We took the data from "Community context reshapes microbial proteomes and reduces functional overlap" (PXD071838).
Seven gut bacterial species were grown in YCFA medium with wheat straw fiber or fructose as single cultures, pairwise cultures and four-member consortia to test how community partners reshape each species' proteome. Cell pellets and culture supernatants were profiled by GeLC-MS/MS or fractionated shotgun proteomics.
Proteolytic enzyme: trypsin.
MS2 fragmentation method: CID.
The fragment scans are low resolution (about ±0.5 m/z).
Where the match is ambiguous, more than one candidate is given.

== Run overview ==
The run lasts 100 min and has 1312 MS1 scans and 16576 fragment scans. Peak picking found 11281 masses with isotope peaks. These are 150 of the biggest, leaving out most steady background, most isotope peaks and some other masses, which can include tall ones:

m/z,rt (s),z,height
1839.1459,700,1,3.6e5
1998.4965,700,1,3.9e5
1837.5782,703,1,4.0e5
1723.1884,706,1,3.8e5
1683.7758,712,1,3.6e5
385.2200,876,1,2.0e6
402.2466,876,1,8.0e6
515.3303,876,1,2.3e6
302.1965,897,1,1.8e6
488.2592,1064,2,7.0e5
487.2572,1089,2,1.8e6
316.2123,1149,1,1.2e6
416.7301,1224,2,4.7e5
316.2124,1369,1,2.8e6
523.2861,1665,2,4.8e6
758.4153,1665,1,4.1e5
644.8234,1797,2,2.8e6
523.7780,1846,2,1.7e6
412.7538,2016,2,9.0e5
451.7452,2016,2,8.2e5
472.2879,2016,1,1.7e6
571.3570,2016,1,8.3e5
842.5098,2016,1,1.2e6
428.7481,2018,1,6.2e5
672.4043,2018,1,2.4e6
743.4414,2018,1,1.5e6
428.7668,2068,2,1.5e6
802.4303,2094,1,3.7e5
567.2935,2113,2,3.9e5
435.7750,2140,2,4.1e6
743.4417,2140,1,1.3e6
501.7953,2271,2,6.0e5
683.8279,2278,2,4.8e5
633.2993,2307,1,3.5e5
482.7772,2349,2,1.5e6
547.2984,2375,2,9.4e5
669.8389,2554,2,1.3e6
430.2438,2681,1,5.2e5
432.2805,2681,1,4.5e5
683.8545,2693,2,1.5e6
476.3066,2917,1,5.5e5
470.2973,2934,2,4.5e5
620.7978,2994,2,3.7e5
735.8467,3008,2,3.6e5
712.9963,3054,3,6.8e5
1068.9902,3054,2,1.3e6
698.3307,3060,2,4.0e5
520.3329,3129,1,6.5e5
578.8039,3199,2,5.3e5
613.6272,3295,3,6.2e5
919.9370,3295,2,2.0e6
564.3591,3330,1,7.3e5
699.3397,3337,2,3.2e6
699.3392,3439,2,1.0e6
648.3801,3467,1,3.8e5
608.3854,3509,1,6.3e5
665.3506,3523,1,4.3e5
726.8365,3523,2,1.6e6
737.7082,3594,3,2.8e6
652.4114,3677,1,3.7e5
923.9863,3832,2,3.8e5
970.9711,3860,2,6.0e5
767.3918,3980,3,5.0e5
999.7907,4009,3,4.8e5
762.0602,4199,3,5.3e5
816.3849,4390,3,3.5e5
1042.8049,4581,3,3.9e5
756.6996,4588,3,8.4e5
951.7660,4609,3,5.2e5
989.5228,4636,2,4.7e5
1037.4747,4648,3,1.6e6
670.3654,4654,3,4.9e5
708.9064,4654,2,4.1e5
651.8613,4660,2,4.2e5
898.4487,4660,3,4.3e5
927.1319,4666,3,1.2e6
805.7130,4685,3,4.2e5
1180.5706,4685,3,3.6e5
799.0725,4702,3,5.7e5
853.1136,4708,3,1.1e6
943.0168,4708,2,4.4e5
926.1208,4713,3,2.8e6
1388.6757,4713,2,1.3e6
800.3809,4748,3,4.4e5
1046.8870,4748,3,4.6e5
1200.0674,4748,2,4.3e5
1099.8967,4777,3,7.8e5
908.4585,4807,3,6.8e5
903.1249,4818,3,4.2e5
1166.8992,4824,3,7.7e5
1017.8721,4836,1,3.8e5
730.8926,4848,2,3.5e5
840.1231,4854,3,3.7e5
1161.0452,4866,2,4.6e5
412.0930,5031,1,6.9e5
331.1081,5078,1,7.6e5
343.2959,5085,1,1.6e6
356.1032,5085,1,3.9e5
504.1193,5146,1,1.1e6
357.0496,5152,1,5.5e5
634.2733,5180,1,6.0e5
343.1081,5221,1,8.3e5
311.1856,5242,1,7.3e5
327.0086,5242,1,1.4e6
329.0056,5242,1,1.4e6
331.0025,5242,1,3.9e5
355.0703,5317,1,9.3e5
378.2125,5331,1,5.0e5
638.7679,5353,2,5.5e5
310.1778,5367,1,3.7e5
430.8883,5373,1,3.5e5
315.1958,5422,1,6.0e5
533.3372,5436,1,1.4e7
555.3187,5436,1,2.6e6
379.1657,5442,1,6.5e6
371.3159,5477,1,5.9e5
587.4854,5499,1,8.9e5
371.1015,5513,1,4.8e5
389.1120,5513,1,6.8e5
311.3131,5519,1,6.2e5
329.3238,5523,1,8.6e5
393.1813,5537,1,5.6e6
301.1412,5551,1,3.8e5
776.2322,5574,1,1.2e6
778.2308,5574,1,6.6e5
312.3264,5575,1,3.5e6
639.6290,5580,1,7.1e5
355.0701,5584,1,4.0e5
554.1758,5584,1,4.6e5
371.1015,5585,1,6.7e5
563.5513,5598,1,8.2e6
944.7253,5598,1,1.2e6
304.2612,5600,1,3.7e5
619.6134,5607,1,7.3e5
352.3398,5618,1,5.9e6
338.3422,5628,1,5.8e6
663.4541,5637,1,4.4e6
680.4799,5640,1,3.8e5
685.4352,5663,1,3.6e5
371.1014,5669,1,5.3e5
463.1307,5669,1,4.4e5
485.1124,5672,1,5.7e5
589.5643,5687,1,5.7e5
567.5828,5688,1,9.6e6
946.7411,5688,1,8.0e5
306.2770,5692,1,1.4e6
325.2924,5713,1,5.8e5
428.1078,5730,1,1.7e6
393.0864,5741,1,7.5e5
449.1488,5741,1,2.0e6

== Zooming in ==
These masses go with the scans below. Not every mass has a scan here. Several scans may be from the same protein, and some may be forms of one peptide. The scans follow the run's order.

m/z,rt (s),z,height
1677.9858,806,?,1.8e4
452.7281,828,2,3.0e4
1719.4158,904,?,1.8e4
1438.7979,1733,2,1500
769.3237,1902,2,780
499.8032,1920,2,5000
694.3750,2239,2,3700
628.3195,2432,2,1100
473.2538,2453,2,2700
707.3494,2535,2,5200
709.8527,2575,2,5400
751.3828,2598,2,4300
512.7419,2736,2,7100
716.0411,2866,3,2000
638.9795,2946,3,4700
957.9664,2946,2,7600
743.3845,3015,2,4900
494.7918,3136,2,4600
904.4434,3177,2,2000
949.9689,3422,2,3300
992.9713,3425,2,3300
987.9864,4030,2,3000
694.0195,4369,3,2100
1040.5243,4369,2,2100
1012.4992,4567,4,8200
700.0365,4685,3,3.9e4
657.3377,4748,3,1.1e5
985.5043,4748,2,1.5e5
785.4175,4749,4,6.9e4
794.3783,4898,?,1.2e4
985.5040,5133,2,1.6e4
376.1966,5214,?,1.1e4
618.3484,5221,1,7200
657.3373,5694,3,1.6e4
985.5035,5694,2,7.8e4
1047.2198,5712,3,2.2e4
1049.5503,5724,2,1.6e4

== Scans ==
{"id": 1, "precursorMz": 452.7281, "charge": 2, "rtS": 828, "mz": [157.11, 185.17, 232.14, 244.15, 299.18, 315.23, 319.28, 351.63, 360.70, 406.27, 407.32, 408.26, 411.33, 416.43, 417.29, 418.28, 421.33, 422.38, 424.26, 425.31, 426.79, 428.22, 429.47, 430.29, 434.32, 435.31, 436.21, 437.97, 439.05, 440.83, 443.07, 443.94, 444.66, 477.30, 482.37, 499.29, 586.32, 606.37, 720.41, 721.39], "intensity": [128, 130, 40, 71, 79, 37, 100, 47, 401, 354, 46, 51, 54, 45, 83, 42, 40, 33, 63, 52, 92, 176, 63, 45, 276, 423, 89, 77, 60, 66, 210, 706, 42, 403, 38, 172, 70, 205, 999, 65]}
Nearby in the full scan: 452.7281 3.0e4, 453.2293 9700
Putative peptide: AINEASSGR (confidence 99%)
Protein: DNA-directed RNA polymerase subunit beta' (rpoC, A0A1M5ZRN0, Butyrivibrio fibrisolvens)
Ion assignments: 157.11 y1-H2O or a2, 185.17 b2, 232.14 y2, 299.18 b3, 319.28 y3, 360.70 y7++, 406.27 y4, 407.32 y4 isotope, 411.33 b4-NH3, 417.29 y8++, 428.22 b4, 443.94 parent-H2O++, 477.30 y5, 499.29 b5, 586.32 b6, 606.37 y6, 720.41 y7, 721.39 y7 isotope

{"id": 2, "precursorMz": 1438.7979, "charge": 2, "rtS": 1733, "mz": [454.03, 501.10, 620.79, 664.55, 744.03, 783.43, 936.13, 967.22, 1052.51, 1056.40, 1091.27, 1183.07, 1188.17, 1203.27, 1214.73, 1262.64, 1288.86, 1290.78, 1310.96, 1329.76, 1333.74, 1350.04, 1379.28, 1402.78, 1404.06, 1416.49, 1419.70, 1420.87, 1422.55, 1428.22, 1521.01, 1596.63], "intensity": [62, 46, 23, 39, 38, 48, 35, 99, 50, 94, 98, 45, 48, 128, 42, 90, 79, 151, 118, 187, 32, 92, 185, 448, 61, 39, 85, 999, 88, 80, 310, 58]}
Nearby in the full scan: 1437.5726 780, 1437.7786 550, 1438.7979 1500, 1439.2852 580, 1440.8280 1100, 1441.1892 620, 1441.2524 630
Putative peptide: unknown

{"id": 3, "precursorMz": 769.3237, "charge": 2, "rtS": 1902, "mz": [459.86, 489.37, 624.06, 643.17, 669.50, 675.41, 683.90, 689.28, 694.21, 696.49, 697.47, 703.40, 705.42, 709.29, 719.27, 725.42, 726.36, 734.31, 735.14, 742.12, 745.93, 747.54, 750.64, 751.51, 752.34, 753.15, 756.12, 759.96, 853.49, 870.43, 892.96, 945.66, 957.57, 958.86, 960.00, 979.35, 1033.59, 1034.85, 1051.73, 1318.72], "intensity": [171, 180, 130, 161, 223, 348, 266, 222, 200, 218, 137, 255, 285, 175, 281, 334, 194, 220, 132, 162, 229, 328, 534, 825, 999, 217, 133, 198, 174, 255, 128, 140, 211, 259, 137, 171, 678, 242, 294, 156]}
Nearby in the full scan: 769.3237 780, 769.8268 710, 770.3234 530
Putative peptide: YNNIYM[Oxidation]M[Oxidation]ADSGAR (confidence 60%); alternatively anything else (confidence 40%)
Protein: DNA-directed RNA polymerase subunit beta' (rpoC, A0A1M5ZRN0, Butyrivibrio fibrisolvens), if the peptide is right
Ion assignments: 705.42 y7-H2O, 853.49 y8-NH3, 870.43 y8, 1033.59 y9

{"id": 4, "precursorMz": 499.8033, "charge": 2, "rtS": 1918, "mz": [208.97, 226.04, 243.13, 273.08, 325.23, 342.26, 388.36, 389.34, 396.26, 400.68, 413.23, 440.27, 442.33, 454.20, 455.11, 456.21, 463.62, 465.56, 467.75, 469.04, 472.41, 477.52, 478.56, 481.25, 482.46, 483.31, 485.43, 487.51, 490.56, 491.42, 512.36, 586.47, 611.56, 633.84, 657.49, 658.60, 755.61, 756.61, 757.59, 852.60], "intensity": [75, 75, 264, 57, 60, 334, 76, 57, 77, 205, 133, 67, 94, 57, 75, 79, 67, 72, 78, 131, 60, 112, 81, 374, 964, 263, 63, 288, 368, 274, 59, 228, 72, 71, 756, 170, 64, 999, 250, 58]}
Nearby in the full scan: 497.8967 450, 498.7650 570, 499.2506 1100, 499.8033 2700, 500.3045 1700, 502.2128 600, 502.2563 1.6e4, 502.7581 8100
Putative peptide: NQVAVVLQK (confidence 99%)
Protein: ATP-binding cassette, subfamily B (SAMN02745229_00583, A0A1M5TP92, Butyrivibrio fibrisolvens)
Ion assignments: 226.04 b2-NH3, 243.13 b2, 325.23 b3-NH3, 342.26 b3, 388.36 y3, 396.26 b4-NH3, 413.23 b4, 487.51 y4, 490.56 parent-H2O++, 512.36 b5, 586.47 y5, 611.56 b6, 657.49 y6, 658.60 y6 isotope, 756.61 y7, 757.59 y7 isotope, 852.60 b8

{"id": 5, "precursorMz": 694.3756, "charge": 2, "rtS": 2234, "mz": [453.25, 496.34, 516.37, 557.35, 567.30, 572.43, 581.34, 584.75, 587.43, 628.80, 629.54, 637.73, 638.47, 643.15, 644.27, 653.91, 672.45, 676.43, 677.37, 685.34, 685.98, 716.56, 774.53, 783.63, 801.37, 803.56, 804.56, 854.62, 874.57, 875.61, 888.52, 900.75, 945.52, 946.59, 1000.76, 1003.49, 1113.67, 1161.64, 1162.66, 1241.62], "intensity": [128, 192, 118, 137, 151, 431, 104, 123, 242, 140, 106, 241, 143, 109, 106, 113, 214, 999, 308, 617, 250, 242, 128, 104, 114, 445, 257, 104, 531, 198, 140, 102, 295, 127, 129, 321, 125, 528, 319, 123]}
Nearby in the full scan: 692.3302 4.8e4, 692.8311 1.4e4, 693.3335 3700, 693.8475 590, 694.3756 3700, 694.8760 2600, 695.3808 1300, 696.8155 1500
Putative peptide: ILGTEASEAQLQK (confidence 99%)
Protein: Peptide/nickel transport system permease protein (SAMN02745229_00617, A0A1M5TU11, Butyrivibrio fibrisolvens)
Ion assignments: 496.34 b5-H2O, 516.37 y4, 581.34 y11++, 587.43 y5, 672.45 b7, 685.34 parent-H2O++, 716.56 y6, 801.37 b8, 803.56 y7, 804.56 y7 isotope, 854.62 b9-H2O, 874.57 y8, 875.61 y8 isotope, 1003.49 y9, 1113.67 b11, 1161.64 y11, 1162.66 y11 isotope, 1241.62 b12

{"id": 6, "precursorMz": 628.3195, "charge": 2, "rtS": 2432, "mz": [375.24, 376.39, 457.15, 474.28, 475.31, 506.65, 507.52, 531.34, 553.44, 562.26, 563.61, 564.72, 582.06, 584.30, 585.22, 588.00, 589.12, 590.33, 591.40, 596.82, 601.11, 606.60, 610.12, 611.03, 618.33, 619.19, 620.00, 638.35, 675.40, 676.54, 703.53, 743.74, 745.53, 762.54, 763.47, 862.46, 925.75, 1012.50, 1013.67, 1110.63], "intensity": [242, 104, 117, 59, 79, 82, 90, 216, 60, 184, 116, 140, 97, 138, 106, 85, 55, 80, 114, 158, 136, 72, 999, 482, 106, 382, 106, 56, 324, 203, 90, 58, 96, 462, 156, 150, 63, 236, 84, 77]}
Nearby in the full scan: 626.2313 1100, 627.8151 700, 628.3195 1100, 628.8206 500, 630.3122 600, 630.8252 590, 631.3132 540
Putative peptide: unidentified

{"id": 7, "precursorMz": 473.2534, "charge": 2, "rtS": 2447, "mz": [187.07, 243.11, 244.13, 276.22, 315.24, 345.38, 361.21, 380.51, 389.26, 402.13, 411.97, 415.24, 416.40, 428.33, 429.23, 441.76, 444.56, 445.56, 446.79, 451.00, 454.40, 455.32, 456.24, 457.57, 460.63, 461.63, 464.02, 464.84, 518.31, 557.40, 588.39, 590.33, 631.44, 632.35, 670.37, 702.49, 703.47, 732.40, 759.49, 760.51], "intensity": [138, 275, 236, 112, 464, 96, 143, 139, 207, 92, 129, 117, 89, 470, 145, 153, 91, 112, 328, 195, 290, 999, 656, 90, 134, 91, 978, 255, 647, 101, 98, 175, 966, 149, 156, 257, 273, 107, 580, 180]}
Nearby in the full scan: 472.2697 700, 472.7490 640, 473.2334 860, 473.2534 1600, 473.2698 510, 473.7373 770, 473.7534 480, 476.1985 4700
Putative peptide: DAGALELTR (confidence 99%)
Protein: Carbohydrate diacid regulator (SAMN02745229_02065, A0A1M5Z8H9, Butyrivibrio fibrisolvens)
Ion assignments: 187.07 b2, 244.13 b3, 276.22 y2, 315.24 b4, 380.51 y7++, 389.26 y3, 428.33 b5, 429.23 b5 isotope, 464.02 parent-H2O++, 518.31 y4, 557.40 b6, 631.44 y5, 632.35 y5 isotope, 670.37 b7, 702.49 y6, 759.49 y7, 760.51 y7 isotope

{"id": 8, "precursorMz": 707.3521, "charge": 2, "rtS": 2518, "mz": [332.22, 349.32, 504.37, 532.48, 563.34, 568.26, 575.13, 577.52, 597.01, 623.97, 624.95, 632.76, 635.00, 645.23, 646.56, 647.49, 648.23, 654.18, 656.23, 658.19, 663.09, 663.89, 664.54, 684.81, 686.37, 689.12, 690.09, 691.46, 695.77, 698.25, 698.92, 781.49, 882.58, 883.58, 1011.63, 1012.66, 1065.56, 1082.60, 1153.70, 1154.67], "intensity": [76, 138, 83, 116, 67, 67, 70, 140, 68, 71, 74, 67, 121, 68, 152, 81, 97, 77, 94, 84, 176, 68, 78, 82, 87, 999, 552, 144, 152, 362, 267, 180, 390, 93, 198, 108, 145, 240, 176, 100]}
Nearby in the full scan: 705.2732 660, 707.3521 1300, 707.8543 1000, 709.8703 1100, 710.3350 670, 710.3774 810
Putative peptide: LFAAETAM[Oxidation]DVTTK (confidence 99%)
Protein: Butyryl-CoA dehydrogenase (SAMN02745229_03520, A0A1M6DH61, Butyrivibrio fibrisolvens)
Ion assignments: 349.32 y3, 504.37 a5, 532.48 b5, 563.34 y5, 577.52 y11++, 686.37 b7-H2O, 698.25 parent-H2O++, 781.49 y7, 882.58 y8, 883.58 y8 isotope, 1011.63 y9, 1012.66 y9 isotope, 1065.56 b10 or y10-NH3, 1082.60 y10, 1153.70 y11, 1154.67 y11 isotope

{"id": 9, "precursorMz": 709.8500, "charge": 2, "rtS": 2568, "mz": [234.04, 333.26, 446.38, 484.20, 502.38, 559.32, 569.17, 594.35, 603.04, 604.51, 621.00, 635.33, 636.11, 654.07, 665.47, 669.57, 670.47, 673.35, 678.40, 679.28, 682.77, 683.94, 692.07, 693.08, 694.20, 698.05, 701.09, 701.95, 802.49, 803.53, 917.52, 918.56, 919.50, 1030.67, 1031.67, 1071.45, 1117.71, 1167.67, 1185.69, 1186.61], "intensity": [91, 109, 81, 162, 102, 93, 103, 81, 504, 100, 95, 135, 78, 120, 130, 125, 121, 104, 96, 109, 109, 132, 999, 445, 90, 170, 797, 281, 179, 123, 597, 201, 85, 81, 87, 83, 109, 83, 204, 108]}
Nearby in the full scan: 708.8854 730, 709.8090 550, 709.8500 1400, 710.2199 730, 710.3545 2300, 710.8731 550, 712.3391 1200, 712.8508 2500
Putative peptide: DVSSLDTPQEISK (confidence 90%)
Protein: Carbohydrate diacid regulator (SAMN02745229_02065, A0A1M5Z8H9, Butyrivibrio fibrisolvens)
Ion assignments: 234.04 y2, 484.20 b5-H2O, 502.38 b5, 559.32 y10++, 603.04 y11++, 604.51 y5, 701.09 parent-H2O++, 802.49 y7, 917.52 y8, 918.56 y8 isotope, 1030.67 y9, 1117.71 y10, 1167.67 b11-H2O, 1185.69 b11, 1186.61 b11 isotope

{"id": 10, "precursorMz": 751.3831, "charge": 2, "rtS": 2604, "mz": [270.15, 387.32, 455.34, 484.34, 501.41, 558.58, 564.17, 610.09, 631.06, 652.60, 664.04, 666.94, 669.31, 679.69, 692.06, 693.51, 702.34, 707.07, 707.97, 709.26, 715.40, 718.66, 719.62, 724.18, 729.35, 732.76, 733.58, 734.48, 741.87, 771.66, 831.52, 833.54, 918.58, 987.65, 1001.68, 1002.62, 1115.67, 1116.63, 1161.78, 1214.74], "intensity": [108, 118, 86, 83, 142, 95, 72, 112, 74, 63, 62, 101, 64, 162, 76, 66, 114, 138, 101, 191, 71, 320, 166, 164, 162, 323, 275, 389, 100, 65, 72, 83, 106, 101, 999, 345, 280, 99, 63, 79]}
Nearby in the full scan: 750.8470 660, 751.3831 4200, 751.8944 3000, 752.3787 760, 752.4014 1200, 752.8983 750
Putative peptide: SSIVNPADPVM[Oxidation]EVK (confidence 99%)
Protein: ATP-binding cassette, subfamily B (SAMN02745229_00583, A0A1M5TP92, Butyrivibrio fibrisolvens)
Ion assignments: 270.15 b3-H2O, 387.32 b4, 484.34 b5-NH3, 501.41 b5, 558.58 y10++, 652.60 b7-NH3, 718.66 y6, 719.62 y6 isotope, 833.54 y7, 1001.68 y9, 1002.62 y9 isotope, 1115.67 y10, 1116.63 y10 isotope, 1214.74 y11

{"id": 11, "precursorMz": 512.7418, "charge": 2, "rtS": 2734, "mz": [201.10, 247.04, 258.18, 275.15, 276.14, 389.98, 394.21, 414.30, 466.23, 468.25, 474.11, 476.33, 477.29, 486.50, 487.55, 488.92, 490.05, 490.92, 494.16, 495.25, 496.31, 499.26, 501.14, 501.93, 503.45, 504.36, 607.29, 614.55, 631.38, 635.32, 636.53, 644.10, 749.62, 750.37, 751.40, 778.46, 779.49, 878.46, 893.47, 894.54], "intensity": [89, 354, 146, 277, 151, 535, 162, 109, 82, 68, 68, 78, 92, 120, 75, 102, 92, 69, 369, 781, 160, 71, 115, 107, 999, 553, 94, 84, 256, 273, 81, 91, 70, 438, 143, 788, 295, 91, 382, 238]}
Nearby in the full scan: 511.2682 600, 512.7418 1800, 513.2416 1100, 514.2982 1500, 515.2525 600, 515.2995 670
Putative peptide: MDFQLDQK (confidence 99%)
Protein: Butyryl-CoA dehydrogenase (SAMN02745229_03520, A0A1M6DH61, Butyrivibrio fibrisolvens)
Ion assignments: 247.04 b2, 258.18 y2-NH3, 275.15 y2, 389.98 y6++, 394.21 b3, 503.45 y4, 607.29 a5, 631.38 y5, 635.32 b5, 750.37 b6, 751.40 b6 isotope, 778.46 y6, 779.49 y6 isotope, 878.46 b7, 893.47 y7, 894.54 y7 isotope

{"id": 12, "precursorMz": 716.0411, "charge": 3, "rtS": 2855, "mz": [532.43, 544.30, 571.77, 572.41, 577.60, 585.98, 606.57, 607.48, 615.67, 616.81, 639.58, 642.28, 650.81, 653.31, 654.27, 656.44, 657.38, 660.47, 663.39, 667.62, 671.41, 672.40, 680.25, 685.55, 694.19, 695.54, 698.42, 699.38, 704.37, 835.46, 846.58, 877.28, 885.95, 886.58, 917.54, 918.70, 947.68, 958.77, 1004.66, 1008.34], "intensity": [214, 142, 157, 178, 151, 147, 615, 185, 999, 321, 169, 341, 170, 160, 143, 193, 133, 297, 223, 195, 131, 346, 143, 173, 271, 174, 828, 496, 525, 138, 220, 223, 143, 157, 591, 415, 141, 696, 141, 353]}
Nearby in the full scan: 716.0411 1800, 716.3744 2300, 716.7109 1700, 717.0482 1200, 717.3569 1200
Putative peptide: KLGAFGLTEPGAGTDAQGVQTK (confidence 90%)
Protein: Butyryl-CoA dehydrogenase (SAMN02745229_03520, A0A1M6DH61, Butyrivibrio fibrisolvens)
Ion assignments: 532.43 y5, 571.77 b12++, 615.67 y13++, 650.81 b14++, 660.47 y6, 680.25 y14++, 846.58 y8, 885.95 b19++, 917.54 b9, 918.70 b9 isotope, 947.68 y9, 1004.66 y10

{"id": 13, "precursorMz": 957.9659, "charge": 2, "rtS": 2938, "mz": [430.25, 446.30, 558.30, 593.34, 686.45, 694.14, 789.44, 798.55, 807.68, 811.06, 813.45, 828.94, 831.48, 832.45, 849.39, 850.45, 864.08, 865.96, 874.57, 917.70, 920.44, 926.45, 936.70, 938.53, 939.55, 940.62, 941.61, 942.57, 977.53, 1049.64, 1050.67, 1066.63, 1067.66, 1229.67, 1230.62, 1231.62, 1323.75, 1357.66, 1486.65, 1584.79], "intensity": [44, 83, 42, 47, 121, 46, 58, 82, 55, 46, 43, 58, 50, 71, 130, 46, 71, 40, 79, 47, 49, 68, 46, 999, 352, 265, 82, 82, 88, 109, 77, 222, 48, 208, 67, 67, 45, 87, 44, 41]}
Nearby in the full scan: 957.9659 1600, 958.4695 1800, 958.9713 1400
Putative peptide: STLQQQYQPM[Oxidation]TFDAIK (confidence 99%)
Protein: DNA-directed RNA polymerase subunit beta' (rpoC, A0A1M5ZRN0, Butyrivibrio fibrisolvens)
Ion assignments: 430.25 b4, 446.30 y4, 558.30 b5, 593.34 y5, 686.45 b6, 798.55 y13-H2O++, 807.68 y13++, 831.48 b7-H2O, 832.45 b7-NH3, 849.39 b7, 850.45 b7 isotope, 864.08 y14++, 920.44 y8-H2O, 938.53 y8, 939.55 y8 isotope, 977.53 b8, 1049.64 y9-NH3, 1050.67 y9-NH3 isotope, 1066.63 y9, 1067.66 y9 isotope, 1229.67 y10, 1230.62 y10 isotope, 1357.66 y11, 1584.79 b13

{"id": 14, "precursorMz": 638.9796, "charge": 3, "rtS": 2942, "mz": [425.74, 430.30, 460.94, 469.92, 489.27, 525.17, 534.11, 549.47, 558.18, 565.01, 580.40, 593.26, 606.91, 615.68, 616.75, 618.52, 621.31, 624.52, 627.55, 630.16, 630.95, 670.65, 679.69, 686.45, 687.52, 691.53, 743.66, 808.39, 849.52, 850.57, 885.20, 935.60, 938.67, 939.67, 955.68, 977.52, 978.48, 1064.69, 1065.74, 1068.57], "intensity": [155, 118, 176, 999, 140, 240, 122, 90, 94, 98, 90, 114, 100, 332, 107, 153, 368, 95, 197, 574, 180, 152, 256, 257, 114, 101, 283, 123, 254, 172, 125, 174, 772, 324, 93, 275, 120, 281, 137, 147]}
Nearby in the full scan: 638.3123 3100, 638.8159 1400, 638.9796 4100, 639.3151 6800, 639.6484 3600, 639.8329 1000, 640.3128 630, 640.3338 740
The same neutral mass as scan 13, in a different charge state and at about the same time. Shared peaks include that scan's b4, b5, b6, b7, b8, y5 and y8.
Putative peptide: STLQQQYQPM[Oxidation]TFDAIK (confidence 90%)
Protein: DNA-directed RNA polymerase subunit beta' (rpoC, A0A1M5ZRN0, Butyrivibrio fibrisolvens)
Ion assignments: 430.30 b4, 469.92 y8++, 489.27 b8++, 534.11 y9++, 558.18 b5, 593.26 y5, 615.68 y10++, 679.69 y11++, 686.45 b6, 687.52 b6 isotope, 743.66 y12++, 849.52 b7, 850.57 b7 isotope, 885.20 b15++, 938.67 y8, 939.67 y8 isotope, 977.52 b8, 978.48 b8 isotope

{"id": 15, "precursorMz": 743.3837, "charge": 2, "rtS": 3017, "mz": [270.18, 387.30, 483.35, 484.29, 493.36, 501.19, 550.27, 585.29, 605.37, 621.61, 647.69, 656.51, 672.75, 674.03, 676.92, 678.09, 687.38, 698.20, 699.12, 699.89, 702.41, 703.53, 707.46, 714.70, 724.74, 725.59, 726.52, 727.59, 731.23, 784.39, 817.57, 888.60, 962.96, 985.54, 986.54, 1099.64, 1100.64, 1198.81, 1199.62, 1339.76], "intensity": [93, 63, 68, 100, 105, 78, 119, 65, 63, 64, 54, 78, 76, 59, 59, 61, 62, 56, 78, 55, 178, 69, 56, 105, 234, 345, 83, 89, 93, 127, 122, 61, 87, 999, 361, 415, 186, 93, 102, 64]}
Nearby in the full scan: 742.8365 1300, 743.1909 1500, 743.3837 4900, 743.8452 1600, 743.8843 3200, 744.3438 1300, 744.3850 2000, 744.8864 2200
Against scan 10, this peptide measures about 16.00 Da lighter. The peaks in common include scan 10's b4 and b5. Moved by the same mass, divided by the ion's charge: that scan's y6 to 702.41, y7 to 817.57, y9 to 985.54, y10 to 1099.64, y10++ to 550.27.
Putative peptide: SSIVNPADPVMEVK (confidence 99%)
Protein: ATP-binding cassette, subfamily B (SAMN02745229_00583, A0A1M5TP92, Butyrivibrio fibrisolvens)
Ion assignments: 270.18 b3-H2O, 387.30 b4, 483.35 b5-H2O, 484.29 b5-NH3, 493.36 y9++, 501.19 b5, 550.27 y10++, 605.37 y5, 656.51 y12++, 702.41 y6, 703.53 y6 isotope, 784.39 b8, 817.57 y7, 888.60 y8, 985.54 y9, 986.54 y9 isotope, 1099.64 y10, 1100.64 y10 isotope, 1198.81 y11, 1339.76 b13

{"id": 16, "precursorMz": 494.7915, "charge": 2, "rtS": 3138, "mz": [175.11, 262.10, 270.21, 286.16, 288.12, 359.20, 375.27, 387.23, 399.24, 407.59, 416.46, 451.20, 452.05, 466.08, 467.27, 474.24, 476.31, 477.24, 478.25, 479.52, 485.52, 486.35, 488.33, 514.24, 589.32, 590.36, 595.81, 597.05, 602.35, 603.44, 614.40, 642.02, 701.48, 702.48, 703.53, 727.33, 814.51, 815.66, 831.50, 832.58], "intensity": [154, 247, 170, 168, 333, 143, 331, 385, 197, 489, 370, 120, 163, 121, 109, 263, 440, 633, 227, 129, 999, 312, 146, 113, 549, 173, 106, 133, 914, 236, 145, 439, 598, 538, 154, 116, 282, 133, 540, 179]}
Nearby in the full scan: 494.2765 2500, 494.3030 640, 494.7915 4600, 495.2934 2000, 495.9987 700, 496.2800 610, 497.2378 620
Putative peptide: SSLVNLISR (confidence 99%)
Protein: ATP-binding cassette, subfamily B (SAMN02745229_00583, A0A1M5TP92, Butyrivibrio fibrisolvens)
Ion assignments: 175.11 b2 or y1, 262.10 y2, 270.21 b3-H2O, 288.12 b3, 359.20 a4, 375.27 y3, 387.23 b4, 451.20 y8++, 485.52 parent-H2O++, 488.33 y4, 602.35 y5, 603.44 y5 isotope, 614.40 b6, 701.48 y6, 727.33 b7, 814.51 y7 or b8

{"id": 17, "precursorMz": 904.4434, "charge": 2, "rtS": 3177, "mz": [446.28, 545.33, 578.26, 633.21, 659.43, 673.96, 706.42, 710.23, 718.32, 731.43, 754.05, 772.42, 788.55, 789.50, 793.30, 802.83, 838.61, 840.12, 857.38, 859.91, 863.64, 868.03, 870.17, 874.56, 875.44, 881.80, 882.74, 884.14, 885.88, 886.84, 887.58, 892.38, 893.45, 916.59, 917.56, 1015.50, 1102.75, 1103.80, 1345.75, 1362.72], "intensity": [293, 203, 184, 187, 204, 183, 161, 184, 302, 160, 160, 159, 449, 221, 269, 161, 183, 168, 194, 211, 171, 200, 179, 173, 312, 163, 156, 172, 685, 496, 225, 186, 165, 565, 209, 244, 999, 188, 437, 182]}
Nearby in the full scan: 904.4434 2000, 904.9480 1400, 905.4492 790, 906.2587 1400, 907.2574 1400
Putative peptide: YDALNESVQENVSAIR (confidence 99%)
Protein: ATP-binding cassette, subfamily B (SAMN02745229_00583, A0A1M5TP92, Butyrivibrio fibrisolvens)
Ion assignments: 446.28 y4, 545.33 y5, 659.43 y6, 706.42 b6, 788.55 y7, 789.50 y7 isotope, 793.30 b7, 874.56 b8-H2O, 875.44 b8-NH3, 892.38 b8, 916.59 y8, 917.56 y8 isotope, 1015.50 y9, 1102.75 y10, 1103.80 y10 isotope, 1345.75 y12, 1362.72 b12

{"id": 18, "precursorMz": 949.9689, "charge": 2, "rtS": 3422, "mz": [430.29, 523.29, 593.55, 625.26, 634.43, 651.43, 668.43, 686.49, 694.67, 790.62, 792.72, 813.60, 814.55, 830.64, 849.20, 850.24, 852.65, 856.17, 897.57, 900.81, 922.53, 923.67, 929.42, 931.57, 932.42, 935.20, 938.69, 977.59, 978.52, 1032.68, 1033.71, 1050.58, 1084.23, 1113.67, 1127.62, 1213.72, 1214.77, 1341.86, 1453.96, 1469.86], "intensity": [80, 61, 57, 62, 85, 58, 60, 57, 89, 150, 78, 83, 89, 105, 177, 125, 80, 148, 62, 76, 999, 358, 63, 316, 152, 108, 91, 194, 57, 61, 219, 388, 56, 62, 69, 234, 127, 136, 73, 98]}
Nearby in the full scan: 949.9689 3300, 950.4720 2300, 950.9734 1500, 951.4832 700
Compared with scan 14, this peptide measures about 15.99 Da lighter. Shared peaks include that scan's b4, b6, b8 and y5. Moved by the same mass: scan 14's y8 to 922.53.
Putative peptide: STLQQQYQPMTFDAIK (confidence 99%)
Protein: DNA-directed RNA polymerase subunit beta' (rpoC, A0A1M5ZRN0, Butyrivibrio fibrisolvens)
Ion assignments: 430.29 b4, 593.55 y5, 668.43 b6-H2O, 686.49 b6, 694.67 y6, 790.62 y13-H2O++, 856.17 y14++, 897.57 y15-H2O++, 922.53 y8, 923.67 y8 isotope, 977.59 b8, 978.52 b8 isotope, 1032.68 y9-H2O, 1033.71 y9-NH3, 1050.58 y9, 1213.72 y10, 1214.77 y10 isotope, 1341.86 y11, 1453.96 b12, 1469.86 y12

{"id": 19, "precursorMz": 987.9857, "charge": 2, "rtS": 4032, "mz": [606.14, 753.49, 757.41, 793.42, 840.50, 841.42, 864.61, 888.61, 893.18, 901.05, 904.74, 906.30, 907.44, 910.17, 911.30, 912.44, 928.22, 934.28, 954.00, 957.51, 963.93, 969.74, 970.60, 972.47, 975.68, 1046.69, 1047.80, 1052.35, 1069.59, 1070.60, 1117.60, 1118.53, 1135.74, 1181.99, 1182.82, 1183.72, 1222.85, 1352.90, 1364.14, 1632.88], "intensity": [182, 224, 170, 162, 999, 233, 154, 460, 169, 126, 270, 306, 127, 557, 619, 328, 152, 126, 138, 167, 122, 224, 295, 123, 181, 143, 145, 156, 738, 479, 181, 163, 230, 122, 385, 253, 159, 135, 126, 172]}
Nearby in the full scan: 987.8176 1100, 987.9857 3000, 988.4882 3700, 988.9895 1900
Putative peptide: SALATDSFLSAASFQETTK (confidence 90%)
Protein: DNA-directed RNA polymerase subunit beta' (rpoC, A0A1M5ZRN0, Butyrivibrio fibrisolvens)
Ion assignments: 606.14 y5, 753.49 y6, 793.42 b8, 840.50 y7, 841.42 y7 isotope, 888.61 b9-H2O, 906.30 b9, 907.44 b9 isotope, 911.30 y8, 912.44 y8 isotope, 975.68 b10-H2O, 1046.69 b11-H2O, 1069.59 y10, 1070.60 y10 isotope, 1117.60 b12-H2O, 1118.53 b12-H2O isotope, 1135.74 b12, 1182.82 y11, 1183.72 y11 isotope, 1222.85 b13, 1632.88 y15

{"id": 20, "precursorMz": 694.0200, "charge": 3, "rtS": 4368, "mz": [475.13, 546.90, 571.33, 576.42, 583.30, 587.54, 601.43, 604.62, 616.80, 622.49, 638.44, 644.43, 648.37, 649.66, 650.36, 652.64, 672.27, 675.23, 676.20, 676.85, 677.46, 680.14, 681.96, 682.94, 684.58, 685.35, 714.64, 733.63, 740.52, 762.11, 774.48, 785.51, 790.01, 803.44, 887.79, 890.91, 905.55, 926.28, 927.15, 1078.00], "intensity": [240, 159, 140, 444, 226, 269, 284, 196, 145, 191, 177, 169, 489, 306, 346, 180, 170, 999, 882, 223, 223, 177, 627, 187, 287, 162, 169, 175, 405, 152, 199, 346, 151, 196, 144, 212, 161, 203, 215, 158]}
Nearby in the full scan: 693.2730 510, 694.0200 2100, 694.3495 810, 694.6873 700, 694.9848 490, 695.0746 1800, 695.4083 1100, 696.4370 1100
Putative peptide: SVDEAVLAYENDVVTLQSK (confidence 99%)
Protein: DNA-directed RNA polymerase subunit beta' (rpoC, A0A1M5ZRN0, Butyrivibrio fibrisolvens)
Ion assignments: 475.13 b9++ or y4, 576.42 y5, 583.30 b6-H2O, 587.54 b11-H2O++, 601.43 b6, 648.37 y11++, 675.23 y6, 740.52 y13++, 774.48 y7, 785.51 b8, 790.01 y14++, 803.44 b15++

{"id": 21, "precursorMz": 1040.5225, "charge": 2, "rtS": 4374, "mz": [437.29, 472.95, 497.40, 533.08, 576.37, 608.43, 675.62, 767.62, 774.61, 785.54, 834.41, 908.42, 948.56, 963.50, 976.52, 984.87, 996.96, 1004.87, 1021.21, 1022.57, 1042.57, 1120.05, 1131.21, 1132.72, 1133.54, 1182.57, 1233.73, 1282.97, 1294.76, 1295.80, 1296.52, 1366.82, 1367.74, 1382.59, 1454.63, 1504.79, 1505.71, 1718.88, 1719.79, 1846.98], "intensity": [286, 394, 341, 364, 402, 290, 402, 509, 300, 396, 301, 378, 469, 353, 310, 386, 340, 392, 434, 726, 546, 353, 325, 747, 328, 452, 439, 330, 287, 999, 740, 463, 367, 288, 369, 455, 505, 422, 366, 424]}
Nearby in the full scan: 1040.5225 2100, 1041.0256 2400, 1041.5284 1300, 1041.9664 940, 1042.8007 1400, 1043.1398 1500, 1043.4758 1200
The same neutral mass as scan 20, at another charge and at about the same time. Shared peaks include that scan's b8, y5, y6 and y7.
Putative peptide: SVDEAVLAYENDVVTLQSK (confidence 99%)
Protein: DNA-directed RNA polymerase subunit beta' (rpoC, A0A1M5ZRN0, Butyrivibrio fibrisolvens)
Ion assignments: 576.37 y5, 675.62 y6, 774.61 y7, 785.54 b8, 948.56 b9, 1132.72 y10, 1133.54 y10 isotope, 1295.80 y11, 1366.82 y12, 1367.74 y12 isotope, 1504.79 b14, 1505.71 b14 isotope, 1718.88 b16, 1719.79 b16 isotope, 1846.98 b17

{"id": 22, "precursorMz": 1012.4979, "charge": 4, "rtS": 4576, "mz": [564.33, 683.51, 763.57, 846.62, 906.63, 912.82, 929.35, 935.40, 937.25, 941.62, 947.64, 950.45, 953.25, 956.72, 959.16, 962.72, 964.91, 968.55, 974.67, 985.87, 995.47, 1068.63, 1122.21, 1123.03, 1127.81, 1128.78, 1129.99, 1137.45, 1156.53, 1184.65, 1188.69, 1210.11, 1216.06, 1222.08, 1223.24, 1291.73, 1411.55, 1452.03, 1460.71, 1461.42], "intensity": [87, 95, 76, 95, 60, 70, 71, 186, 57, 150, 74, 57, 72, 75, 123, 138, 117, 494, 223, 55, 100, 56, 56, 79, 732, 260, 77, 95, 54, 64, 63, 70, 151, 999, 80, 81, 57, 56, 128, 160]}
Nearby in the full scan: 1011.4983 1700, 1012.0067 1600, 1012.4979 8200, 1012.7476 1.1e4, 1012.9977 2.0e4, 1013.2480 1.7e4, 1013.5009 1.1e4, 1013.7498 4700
Putative peptide: YAEVDKDQLDIHITQMETDESGTNSVPALYANIPIR (confidence 60%); alternatively anything else (confidence 40%)
Protein: Cell division topological specificity factor (minE, A0A1M5YT18, Butyrivibrio fibrisolvens), if the peptide is right
Ion assignments: 564.33 y10++, 683.51 y6, 846.62 y7, 959.16 y18++, 968.55 b26-H2O+++ or b26-NH3+++, 1127.81 y10, 1128.78 y10 isotope, 1291.73 b35+++, 1411.55 b25++, 1460.71 b26++

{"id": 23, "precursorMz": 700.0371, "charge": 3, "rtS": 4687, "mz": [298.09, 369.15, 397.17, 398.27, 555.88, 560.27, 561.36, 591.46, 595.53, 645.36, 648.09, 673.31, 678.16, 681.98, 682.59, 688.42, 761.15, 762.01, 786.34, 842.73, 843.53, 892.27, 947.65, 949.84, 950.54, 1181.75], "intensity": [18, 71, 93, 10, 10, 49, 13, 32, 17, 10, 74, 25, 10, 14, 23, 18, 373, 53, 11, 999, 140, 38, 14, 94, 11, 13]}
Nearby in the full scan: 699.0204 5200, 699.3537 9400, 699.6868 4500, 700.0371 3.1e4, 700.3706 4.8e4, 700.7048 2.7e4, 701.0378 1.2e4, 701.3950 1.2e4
Putative peptide: EADVYIIIAYTDIVEDKK (confidence 90%)
Protein: Butyryl-CoA dehydrogenase (SAMN02745229_03520, A0A1M6DH61, Butyrivibrio fibrisolvens)
Ion assignments: 397.17 b4-H2O, 398.27 b4-H2O isotope, 560.27 b5-H2O, 561.36 b5-H2O isotope, 591.46 y10++, 648.09 y11++, 673.31 b6-H2O, 761.15 y13++, 842.73 y14++, 892.27 y15++, 949.84 y16++

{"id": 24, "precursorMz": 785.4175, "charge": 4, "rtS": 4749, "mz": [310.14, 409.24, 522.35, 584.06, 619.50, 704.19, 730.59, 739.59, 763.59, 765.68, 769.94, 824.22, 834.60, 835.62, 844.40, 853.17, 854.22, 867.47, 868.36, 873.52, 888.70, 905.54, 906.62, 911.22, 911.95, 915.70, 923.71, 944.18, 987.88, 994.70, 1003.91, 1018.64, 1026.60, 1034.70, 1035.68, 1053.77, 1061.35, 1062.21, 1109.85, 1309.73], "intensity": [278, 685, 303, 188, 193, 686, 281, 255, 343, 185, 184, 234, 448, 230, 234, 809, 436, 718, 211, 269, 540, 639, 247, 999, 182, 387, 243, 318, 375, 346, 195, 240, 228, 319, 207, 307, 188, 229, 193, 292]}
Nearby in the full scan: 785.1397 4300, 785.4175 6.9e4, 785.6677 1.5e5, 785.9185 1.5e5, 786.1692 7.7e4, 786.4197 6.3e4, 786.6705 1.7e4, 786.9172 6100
Putative peptide: SIAQFQNTQFQLANLATEVEAAQLLVYK (confidence 90%)
Protein: Butyryl-CoA dehydrogenase (SAMN02745229_03520, A0A1M6DH61, Butyrivibrio fibrisolvens)
Ion assignments: 310.14 y2, 409.24 y3, 522.35 y4, 739.59 b13++, 763.59 y6, 765.68 y14-H2O++, 834.60 y7, 835.62 y7 isotope, 853.17 b15++, 867.47 y16++, 873.52 b8-NH3, 888.70 b16++, 905.54 y8, 906.62 y8 isotope, 923.71 y17++, 987.88 y18++, 994.70 b18-H2O++, 1003.91 b18++, 1018.64 b9, 1034.70 y9, 1035.68 y9 isotope, 1061.35 y19++

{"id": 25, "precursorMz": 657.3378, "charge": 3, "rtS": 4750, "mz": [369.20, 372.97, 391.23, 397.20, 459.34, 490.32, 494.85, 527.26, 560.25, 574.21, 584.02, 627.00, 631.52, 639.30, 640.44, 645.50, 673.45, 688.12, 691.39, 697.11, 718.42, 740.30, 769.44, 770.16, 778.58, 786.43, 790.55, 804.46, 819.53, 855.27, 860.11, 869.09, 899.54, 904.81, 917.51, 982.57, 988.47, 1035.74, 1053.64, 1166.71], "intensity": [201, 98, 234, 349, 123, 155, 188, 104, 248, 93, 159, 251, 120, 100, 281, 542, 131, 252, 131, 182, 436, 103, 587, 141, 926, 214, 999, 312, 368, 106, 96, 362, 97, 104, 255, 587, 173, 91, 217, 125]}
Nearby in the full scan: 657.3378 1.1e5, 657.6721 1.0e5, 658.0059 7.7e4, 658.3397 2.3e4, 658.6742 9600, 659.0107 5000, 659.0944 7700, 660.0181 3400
Relative to scan 23, this peptide measures about 128.10 Da lighter. Shifted by that mass, divided by the ion's charge: scan 23's y10++ to 527.26 (y9++ here), y11++ to 584.02 (y10++ here), y13++ to 697.11 (y12++ here), y14++ to 778.58 (y13++ here).
Putative peptide: EADVYIIIAYTDIVEDK (confidence 99%)
Protein: Butyryl-CoA dehydrogenase (SAMN02745229_03520, A0A1M6DH61, Butyrivibrio fibrisolvens)
Ion assignments: 391.23 y3, 397.20 b4-H2O, 459.34 b8++, 490.32 y4, 494.85 b9++, 527.26 y9++, 560.25 b5-H2O, 584.02 y10++, 627.00 b11++, 631.52 y11-H2O++, 640.44 y11++, 673.45 b6-H2O, 688.12 y12-H2O++, 691.39 b6, 697.11 y12++, 718.42 y6, 769.44 y13-H2O++, 778.58 y13++, 786.43 b7-H2O, 790.55 b14++, 804.46 b7, 819.53 y7, 855.27 b15++, 899.54 b8-H2O, 917.51 b8, 982.57 y8, 988.47 b9, 1053.64 y9, 1166.71 y10

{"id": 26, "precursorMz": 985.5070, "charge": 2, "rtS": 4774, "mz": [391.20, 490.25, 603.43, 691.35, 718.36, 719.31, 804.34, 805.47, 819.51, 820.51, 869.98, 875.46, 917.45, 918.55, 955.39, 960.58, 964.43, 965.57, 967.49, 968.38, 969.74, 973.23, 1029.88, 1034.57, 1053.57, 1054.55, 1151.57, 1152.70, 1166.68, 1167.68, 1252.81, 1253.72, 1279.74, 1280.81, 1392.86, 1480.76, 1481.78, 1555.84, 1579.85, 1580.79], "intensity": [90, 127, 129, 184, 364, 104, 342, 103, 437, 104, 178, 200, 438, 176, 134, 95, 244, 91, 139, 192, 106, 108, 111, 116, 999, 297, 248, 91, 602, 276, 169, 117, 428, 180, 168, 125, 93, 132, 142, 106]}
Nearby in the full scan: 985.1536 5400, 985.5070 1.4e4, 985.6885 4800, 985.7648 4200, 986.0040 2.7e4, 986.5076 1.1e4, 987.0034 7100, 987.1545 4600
Same neutral mass as scan 25, in a different charge state and at about the same time. The peaks in common include scan 25's b7, b8, y3, y4, y6, y7, y9 and y10.
Putative peptide: EADVYIIIAYTDIVEDK (confidence 99%)
Protein: Butyryl-CoA dehydrogenase (SAMN02745229_03520, A0A1M6DH61, Butyrivibrio fibrisolvens)
Ion assignments: 391.20 y3, 490.25 y4, 603.43 y5, 691.35 b6, 718.36 y6, 719.31 y6 isotope, 804.34 b7, 805.47 b7 isotope, 819.51 y7, 820.51 y7 isotope, 917.45 b8, 918.55 b8 isotope, 960.58 a9, 964.43 y8-H2O, 965.57 y8-H2O isotope, 1053.57 y9, 1054.55 y9 isotope, 1151.57 b10, 1152.70 b10 isotope, 1166.68 y10, 1167.68 y10 isotope, 1252.81 b11, 1253.72 b11 isotope, 1279.74 y11, 1280.81 y11 isotope, 1392.86 y12, 1480.76 b13, 1481.78 b13 isotope, 1555.84 y13, 1579.85 b14, 1580.79 b14 isotope

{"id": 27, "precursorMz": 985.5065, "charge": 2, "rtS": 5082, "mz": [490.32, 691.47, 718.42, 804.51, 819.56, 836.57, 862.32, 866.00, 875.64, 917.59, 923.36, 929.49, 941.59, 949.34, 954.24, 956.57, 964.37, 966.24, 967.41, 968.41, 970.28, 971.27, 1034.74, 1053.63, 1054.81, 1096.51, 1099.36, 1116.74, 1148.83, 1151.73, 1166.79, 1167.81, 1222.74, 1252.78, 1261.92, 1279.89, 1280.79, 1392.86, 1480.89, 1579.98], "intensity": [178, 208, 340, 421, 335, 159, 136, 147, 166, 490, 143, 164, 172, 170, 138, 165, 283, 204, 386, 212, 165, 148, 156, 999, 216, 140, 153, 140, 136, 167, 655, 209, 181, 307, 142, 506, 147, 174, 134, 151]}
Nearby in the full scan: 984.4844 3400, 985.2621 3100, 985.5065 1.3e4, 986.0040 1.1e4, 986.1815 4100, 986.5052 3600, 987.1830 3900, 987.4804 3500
The same precursor as scan 26, but 5 min later. Shared peaks include that scan's b14, y4, y6, y7, y9, y10, y11 and y12.
Putative peptide: EADVYIIIAYTDIVEDK (confidence 99%)
Protein: Butyryl-CoA dehydrogenase (SAMN02745229_03520, A0A1M6DH61, Butyrivibrio fibrisolvens)
Ion assignments: 490.32 y4, 691.47 b6, 718.42 y6, 804.51 b7, 819.56 y7, 917.59 b8, 1053.63 y9, 1054.81 y9 isotope, 1151.73 b10, 1166.79 y10, 1167.81 y10 isotope, 1252.78 b11, 1279.89 y11, 1280.79 y11 isotope, 1392.86 y12, 1480.89 b13, 1579.98 b14

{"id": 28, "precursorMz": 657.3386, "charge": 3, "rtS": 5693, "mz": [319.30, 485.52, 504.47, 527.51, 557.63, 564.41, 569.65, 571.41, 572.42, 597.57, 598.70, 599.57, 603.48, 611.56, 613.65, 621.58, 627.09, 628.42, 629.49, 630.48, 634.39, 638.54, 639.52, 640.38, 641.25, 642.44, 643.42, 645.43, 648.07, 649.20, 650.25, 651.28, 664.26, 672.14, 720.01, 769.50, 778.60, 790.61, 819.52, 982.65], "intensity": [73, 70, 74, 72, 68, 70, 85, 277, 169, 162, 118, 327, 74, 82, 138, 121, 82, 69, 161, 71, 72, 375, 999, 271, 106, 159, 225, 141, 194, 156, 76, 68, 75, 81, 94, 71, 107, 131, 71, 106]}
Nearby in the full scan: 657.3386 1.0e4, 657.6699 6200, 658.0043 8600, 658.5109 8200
Same precursor as scan 25, but 16 min later. The peaks in common include that scan's b11++, b14++, y8, y9++ and y13++.
Putative peptide: EADVYIIIAYTDIVEDK (confidence 90%)
Protein: Butyryl-CoA dehydrogenase (SAMN02745229_03520, A0A1M6DH61, Butyrivibrio fibrisolvens)
Ion assignments: 527.51 y9++, 603.48 y5, 627.09 b11++, 769.50 y13-H2O++, 778.60 y13++, 790.61 b14++, 982.65 y8

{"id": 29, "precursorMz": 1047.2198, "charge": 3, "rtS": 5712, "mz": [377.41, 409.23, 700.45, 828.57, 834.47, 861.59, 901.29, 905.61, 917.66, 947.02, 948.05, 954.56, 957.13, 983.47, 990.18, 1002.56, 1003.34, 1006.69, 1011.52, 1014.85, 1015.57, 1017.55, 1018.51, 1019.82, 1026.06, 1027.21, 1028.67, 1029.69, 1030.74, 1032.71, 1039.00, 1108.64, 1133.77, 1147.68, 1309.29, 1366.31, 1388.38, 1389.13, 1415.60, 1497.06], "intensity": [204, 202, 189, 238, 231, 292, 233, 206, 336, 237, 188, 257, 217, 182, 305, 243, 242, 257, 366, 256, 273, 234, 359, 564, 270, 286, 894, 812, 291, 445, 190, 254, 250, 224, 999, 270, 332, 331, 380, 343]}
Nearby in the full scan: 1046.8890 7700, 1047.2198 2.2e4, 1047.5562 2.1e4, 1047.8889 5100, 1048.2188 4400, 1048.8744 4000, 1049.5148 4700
Putative peptide: SIAQFQNTQFQLANLATEVEAAQLLVYK isolated at M+1 (confidence 50%); alternatively SIAQFQNTQFQLAN[Deamidated]LATEVEAAQLLVYK (confidence 5%); alternatively anything else (confidence 45%)
Deamidation and a 13C precursor both add about 1 Da.
Protein: Butyryl-CoA dehydrogenase (SAMN02745229_03520, A0A1M6DH61, Butyrivibrio fibrisolvens), if the peptide is right
Ion assignments (top candidate): 409.23 y3, 834.47 y7, 905.61 y8, 1017.55 y9-NH3, 1018.51 b9, 1108.64 b20-H2O++, 1133.77 y10, 1147.68 b10-H2O, 1309.29 b24++, 1415.60 b26++, 1497.06 b27++

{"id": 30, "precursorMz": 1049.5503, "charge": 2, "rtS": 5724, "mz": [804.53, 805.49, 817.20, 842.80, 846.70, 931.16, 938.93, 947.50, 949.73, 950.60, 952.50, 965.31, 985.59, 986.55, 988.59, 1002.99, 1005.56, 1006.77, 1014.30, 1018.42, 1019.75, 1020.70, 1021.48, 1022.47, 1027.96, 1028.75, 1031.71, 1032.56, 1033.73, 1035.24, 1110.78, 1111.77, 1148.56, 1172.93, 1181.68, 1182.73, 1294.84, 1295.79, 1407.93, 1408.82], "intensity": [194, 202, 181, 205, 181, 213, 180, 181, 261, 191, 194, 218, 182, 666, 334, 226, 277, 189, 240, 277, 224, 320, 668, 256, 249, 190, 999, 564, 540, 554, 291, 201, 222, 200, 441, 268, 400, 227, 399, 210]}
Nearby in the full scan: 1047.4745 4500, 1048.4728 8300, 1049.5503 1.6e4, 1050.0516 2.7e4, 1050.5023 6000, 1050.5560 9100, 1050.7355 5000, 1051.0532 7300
Relative to scan 26, the neutral mass is about 128.09 Da heavier. The peaks in common include scan 26's b7. Moved by the same mass: scan 26's y6 to 846.70 (y7 here), y7 to 947.50 (y8 here), y9 to 1181.68 (y10 here), y10 to 1294.84 (y11 here), y11 to 1407.93 (y12 here).
Putative peptide: EADVYIIIAYTDIVEDKK (confidence 90%)
Protein: Butyryl-CoA dehydrogenase (SAMN02745229_03520, A0A1M6DH61, Butyrivibrio fibrisolvens)
Ion assignments: 804.53 b7, 842.80 y14++, 846.70 y7, 947.50 y8, 949.73 y16++, 988.59 b9, 1110.78 y9, 1111.77 y9 isotope, 1181.68 y10, 1182.73 y10 isotope, 1294.84 y11, 1295.79 y11 isotope, 1407.93 y12, 1408.82 y12 isotope

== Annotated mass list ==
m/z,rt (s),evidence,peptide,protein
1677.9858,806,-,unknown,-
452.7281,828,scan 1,AINEASSGR,rpoC
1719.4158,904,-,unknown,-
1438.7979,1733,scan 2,unknown,-
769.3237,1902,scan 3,YNNIYM[Oxidation]M[Oxidation]ADSGAR (uncertain),"rpoC, if the peptide is right"
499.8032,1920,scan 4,NQVAVVLQK,"ATP-binding cassette, subfamily B (A0A1M5TP92)"
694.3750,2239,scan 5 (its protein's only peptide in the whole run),ILGTEASEAQLQK,Peptide/nickel transport system permease protein (A0A1M5TU11) (rests on one peptide)
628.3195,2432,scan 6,unknown,-
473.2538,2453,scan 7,DAGALELTR,Carbohydrate diacid regulator (A0A1M5Z8H9)
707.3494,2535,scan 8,LFAAETAM[Oxidation]DVTTK,Butyryl-CoA dehydrogenase (A0A1M6DH61)
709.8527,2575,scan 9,DVSSLDTPQEISK,Carbohydrate diacid regulator (A0A1M5Z8H9)
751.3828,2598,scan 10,SSIVNPADPVM[Oxidation]EVK,"ATP-binding cassette, subfamily B (A0A1M5TP92)"
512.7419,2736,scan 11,MDFQLDQK,Butyryl-CoA dehydrogenase (A0A1M6DH61)
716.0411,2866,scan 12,KLGAFGLTEPGAGTDAQGVQTK,Butyryl-CoA dehydrogenase (A0A1M6DH61)
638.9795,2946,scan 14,STLQQQYQPM[Oxidation]TFDAIK,rpoC
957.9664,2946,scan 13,STLQQQYQPM[Oxidation]TFDAIK,rpoC
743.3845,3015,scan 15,SSIVNPADPVMEVK,"ATP-binding cassette, subfamily B (A0A1M5TP92)"
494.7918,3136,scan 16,SSLVNLISR,"ATP-binding cassette, subfamily B (A0A1M5TP92)"
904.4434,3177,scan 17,YDALNESVQENVSAIR,"ATP-binding cassette, subfamily B (A0A1M5TP92)"
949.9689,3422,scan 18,STLQQQYQPMTFDAIK,rpoC
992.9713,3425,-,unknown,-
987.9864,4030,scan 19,SALATDSFLSAASFQETTK,rpoC
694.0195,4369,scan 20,SVDEAVLAYENDVVTLQSK,rpoC
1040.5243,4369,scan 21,SVDEAVLAYENDVVTLQSK,rpoC
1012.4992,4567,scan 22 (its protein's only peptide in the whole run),YAEVDKDQLDIHITQMETDESGTNSVPALYANIPIR (uncertain),"minE, if the peptide is right (rests on one peptide)"
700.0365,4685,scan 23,EADVYIIIAYTDIVEDKK,Butyryl-CoA dehydrogenase (A0A1M6DH61)
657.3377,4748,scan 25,EADVYIIIAYTDIVEDK,Butyryl-CoA dehydrogenase (A0A1M6DH61)
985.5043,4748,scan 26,EADVYIIIAYTDIVEDK,Butyryl-CoA dehydrogenase (A0A1M6DH61)
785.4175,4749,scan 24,SIAQFQNTQFQLANLATEVEAAQLLVYK,Butyryl-CoA dehydrogenase (A0A1M6DH61)
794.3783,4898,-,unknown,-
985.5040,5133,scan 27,EADVYIIIAYTDIVEDK,Butyryl-CoA dehydrogenase (A0A1M6DH61)
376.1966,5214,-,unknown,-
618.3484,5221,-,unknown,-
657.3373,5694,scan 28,EADVYIIIAYTDIVEDK,Butyryl-CoA dehydrogenase (A0A1M6DH61)
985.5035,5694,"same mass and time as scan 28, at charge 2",EADVYIIIAYTDIVEDK,Butyryl-CoA dehydrogenase (A0A1M6DH61)
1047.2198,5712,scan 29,SIAQFQNTQFQLANLATEVEAAQLLVYK isolated at M+1 (uncertain),"Butyryl-CoA dehydrogenase (A0A1M6DH61), if the peptide is right"
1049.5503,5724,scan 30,EADVYIIIAYTDIVEDKK,Butyryl-CoA dehydrogenase (A0A1M6DH61)

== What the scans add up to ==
- Scans 1, 13, 14, 18, 19, 20 and 21: 4 peptides of DNA-directed RNA polymerase subunit beta' (rpoC, A0A1M5ZRN0, Butyrivibrio fibrisolvens). These scans cover residues 9-33, 540-558 and 1135-1153 of its 1242 residues. Scan 3 may belong here too.
- Scans 4, 10, 15, 16 and 17: 4 peptides of ATP-binding cassette, subfamily B (SAMN02745229_00583, A0A1M5TP92, Butyrivibrio fibrisolvens). These scans cover residues 193-208, 319-332, 378-386 and 412-420 of its 586 residues.
- Scans 7 and 9: 2 peptides of Carbohydrate diacid regulator (SAMN02745229_02065, A0A1M5Z8H9, Butyrivibrio fibrisolvens). These scans cover residues 154-162 and 186-198 of its 362 residues.
- Scans 8, 11, 12, 23, 24, 25, 26, 27, 28 and 30: 6 peptides of Butyryl-CoA dehydrogenase (SAMN02745229_03520, A0A1M6DH61, Butyrivibrio fibrisolvens). These scans cover residues 1-8, 119-140, 164-181, 281-308 and 328-340 of its 386 residues. Scan 29 may belong here too.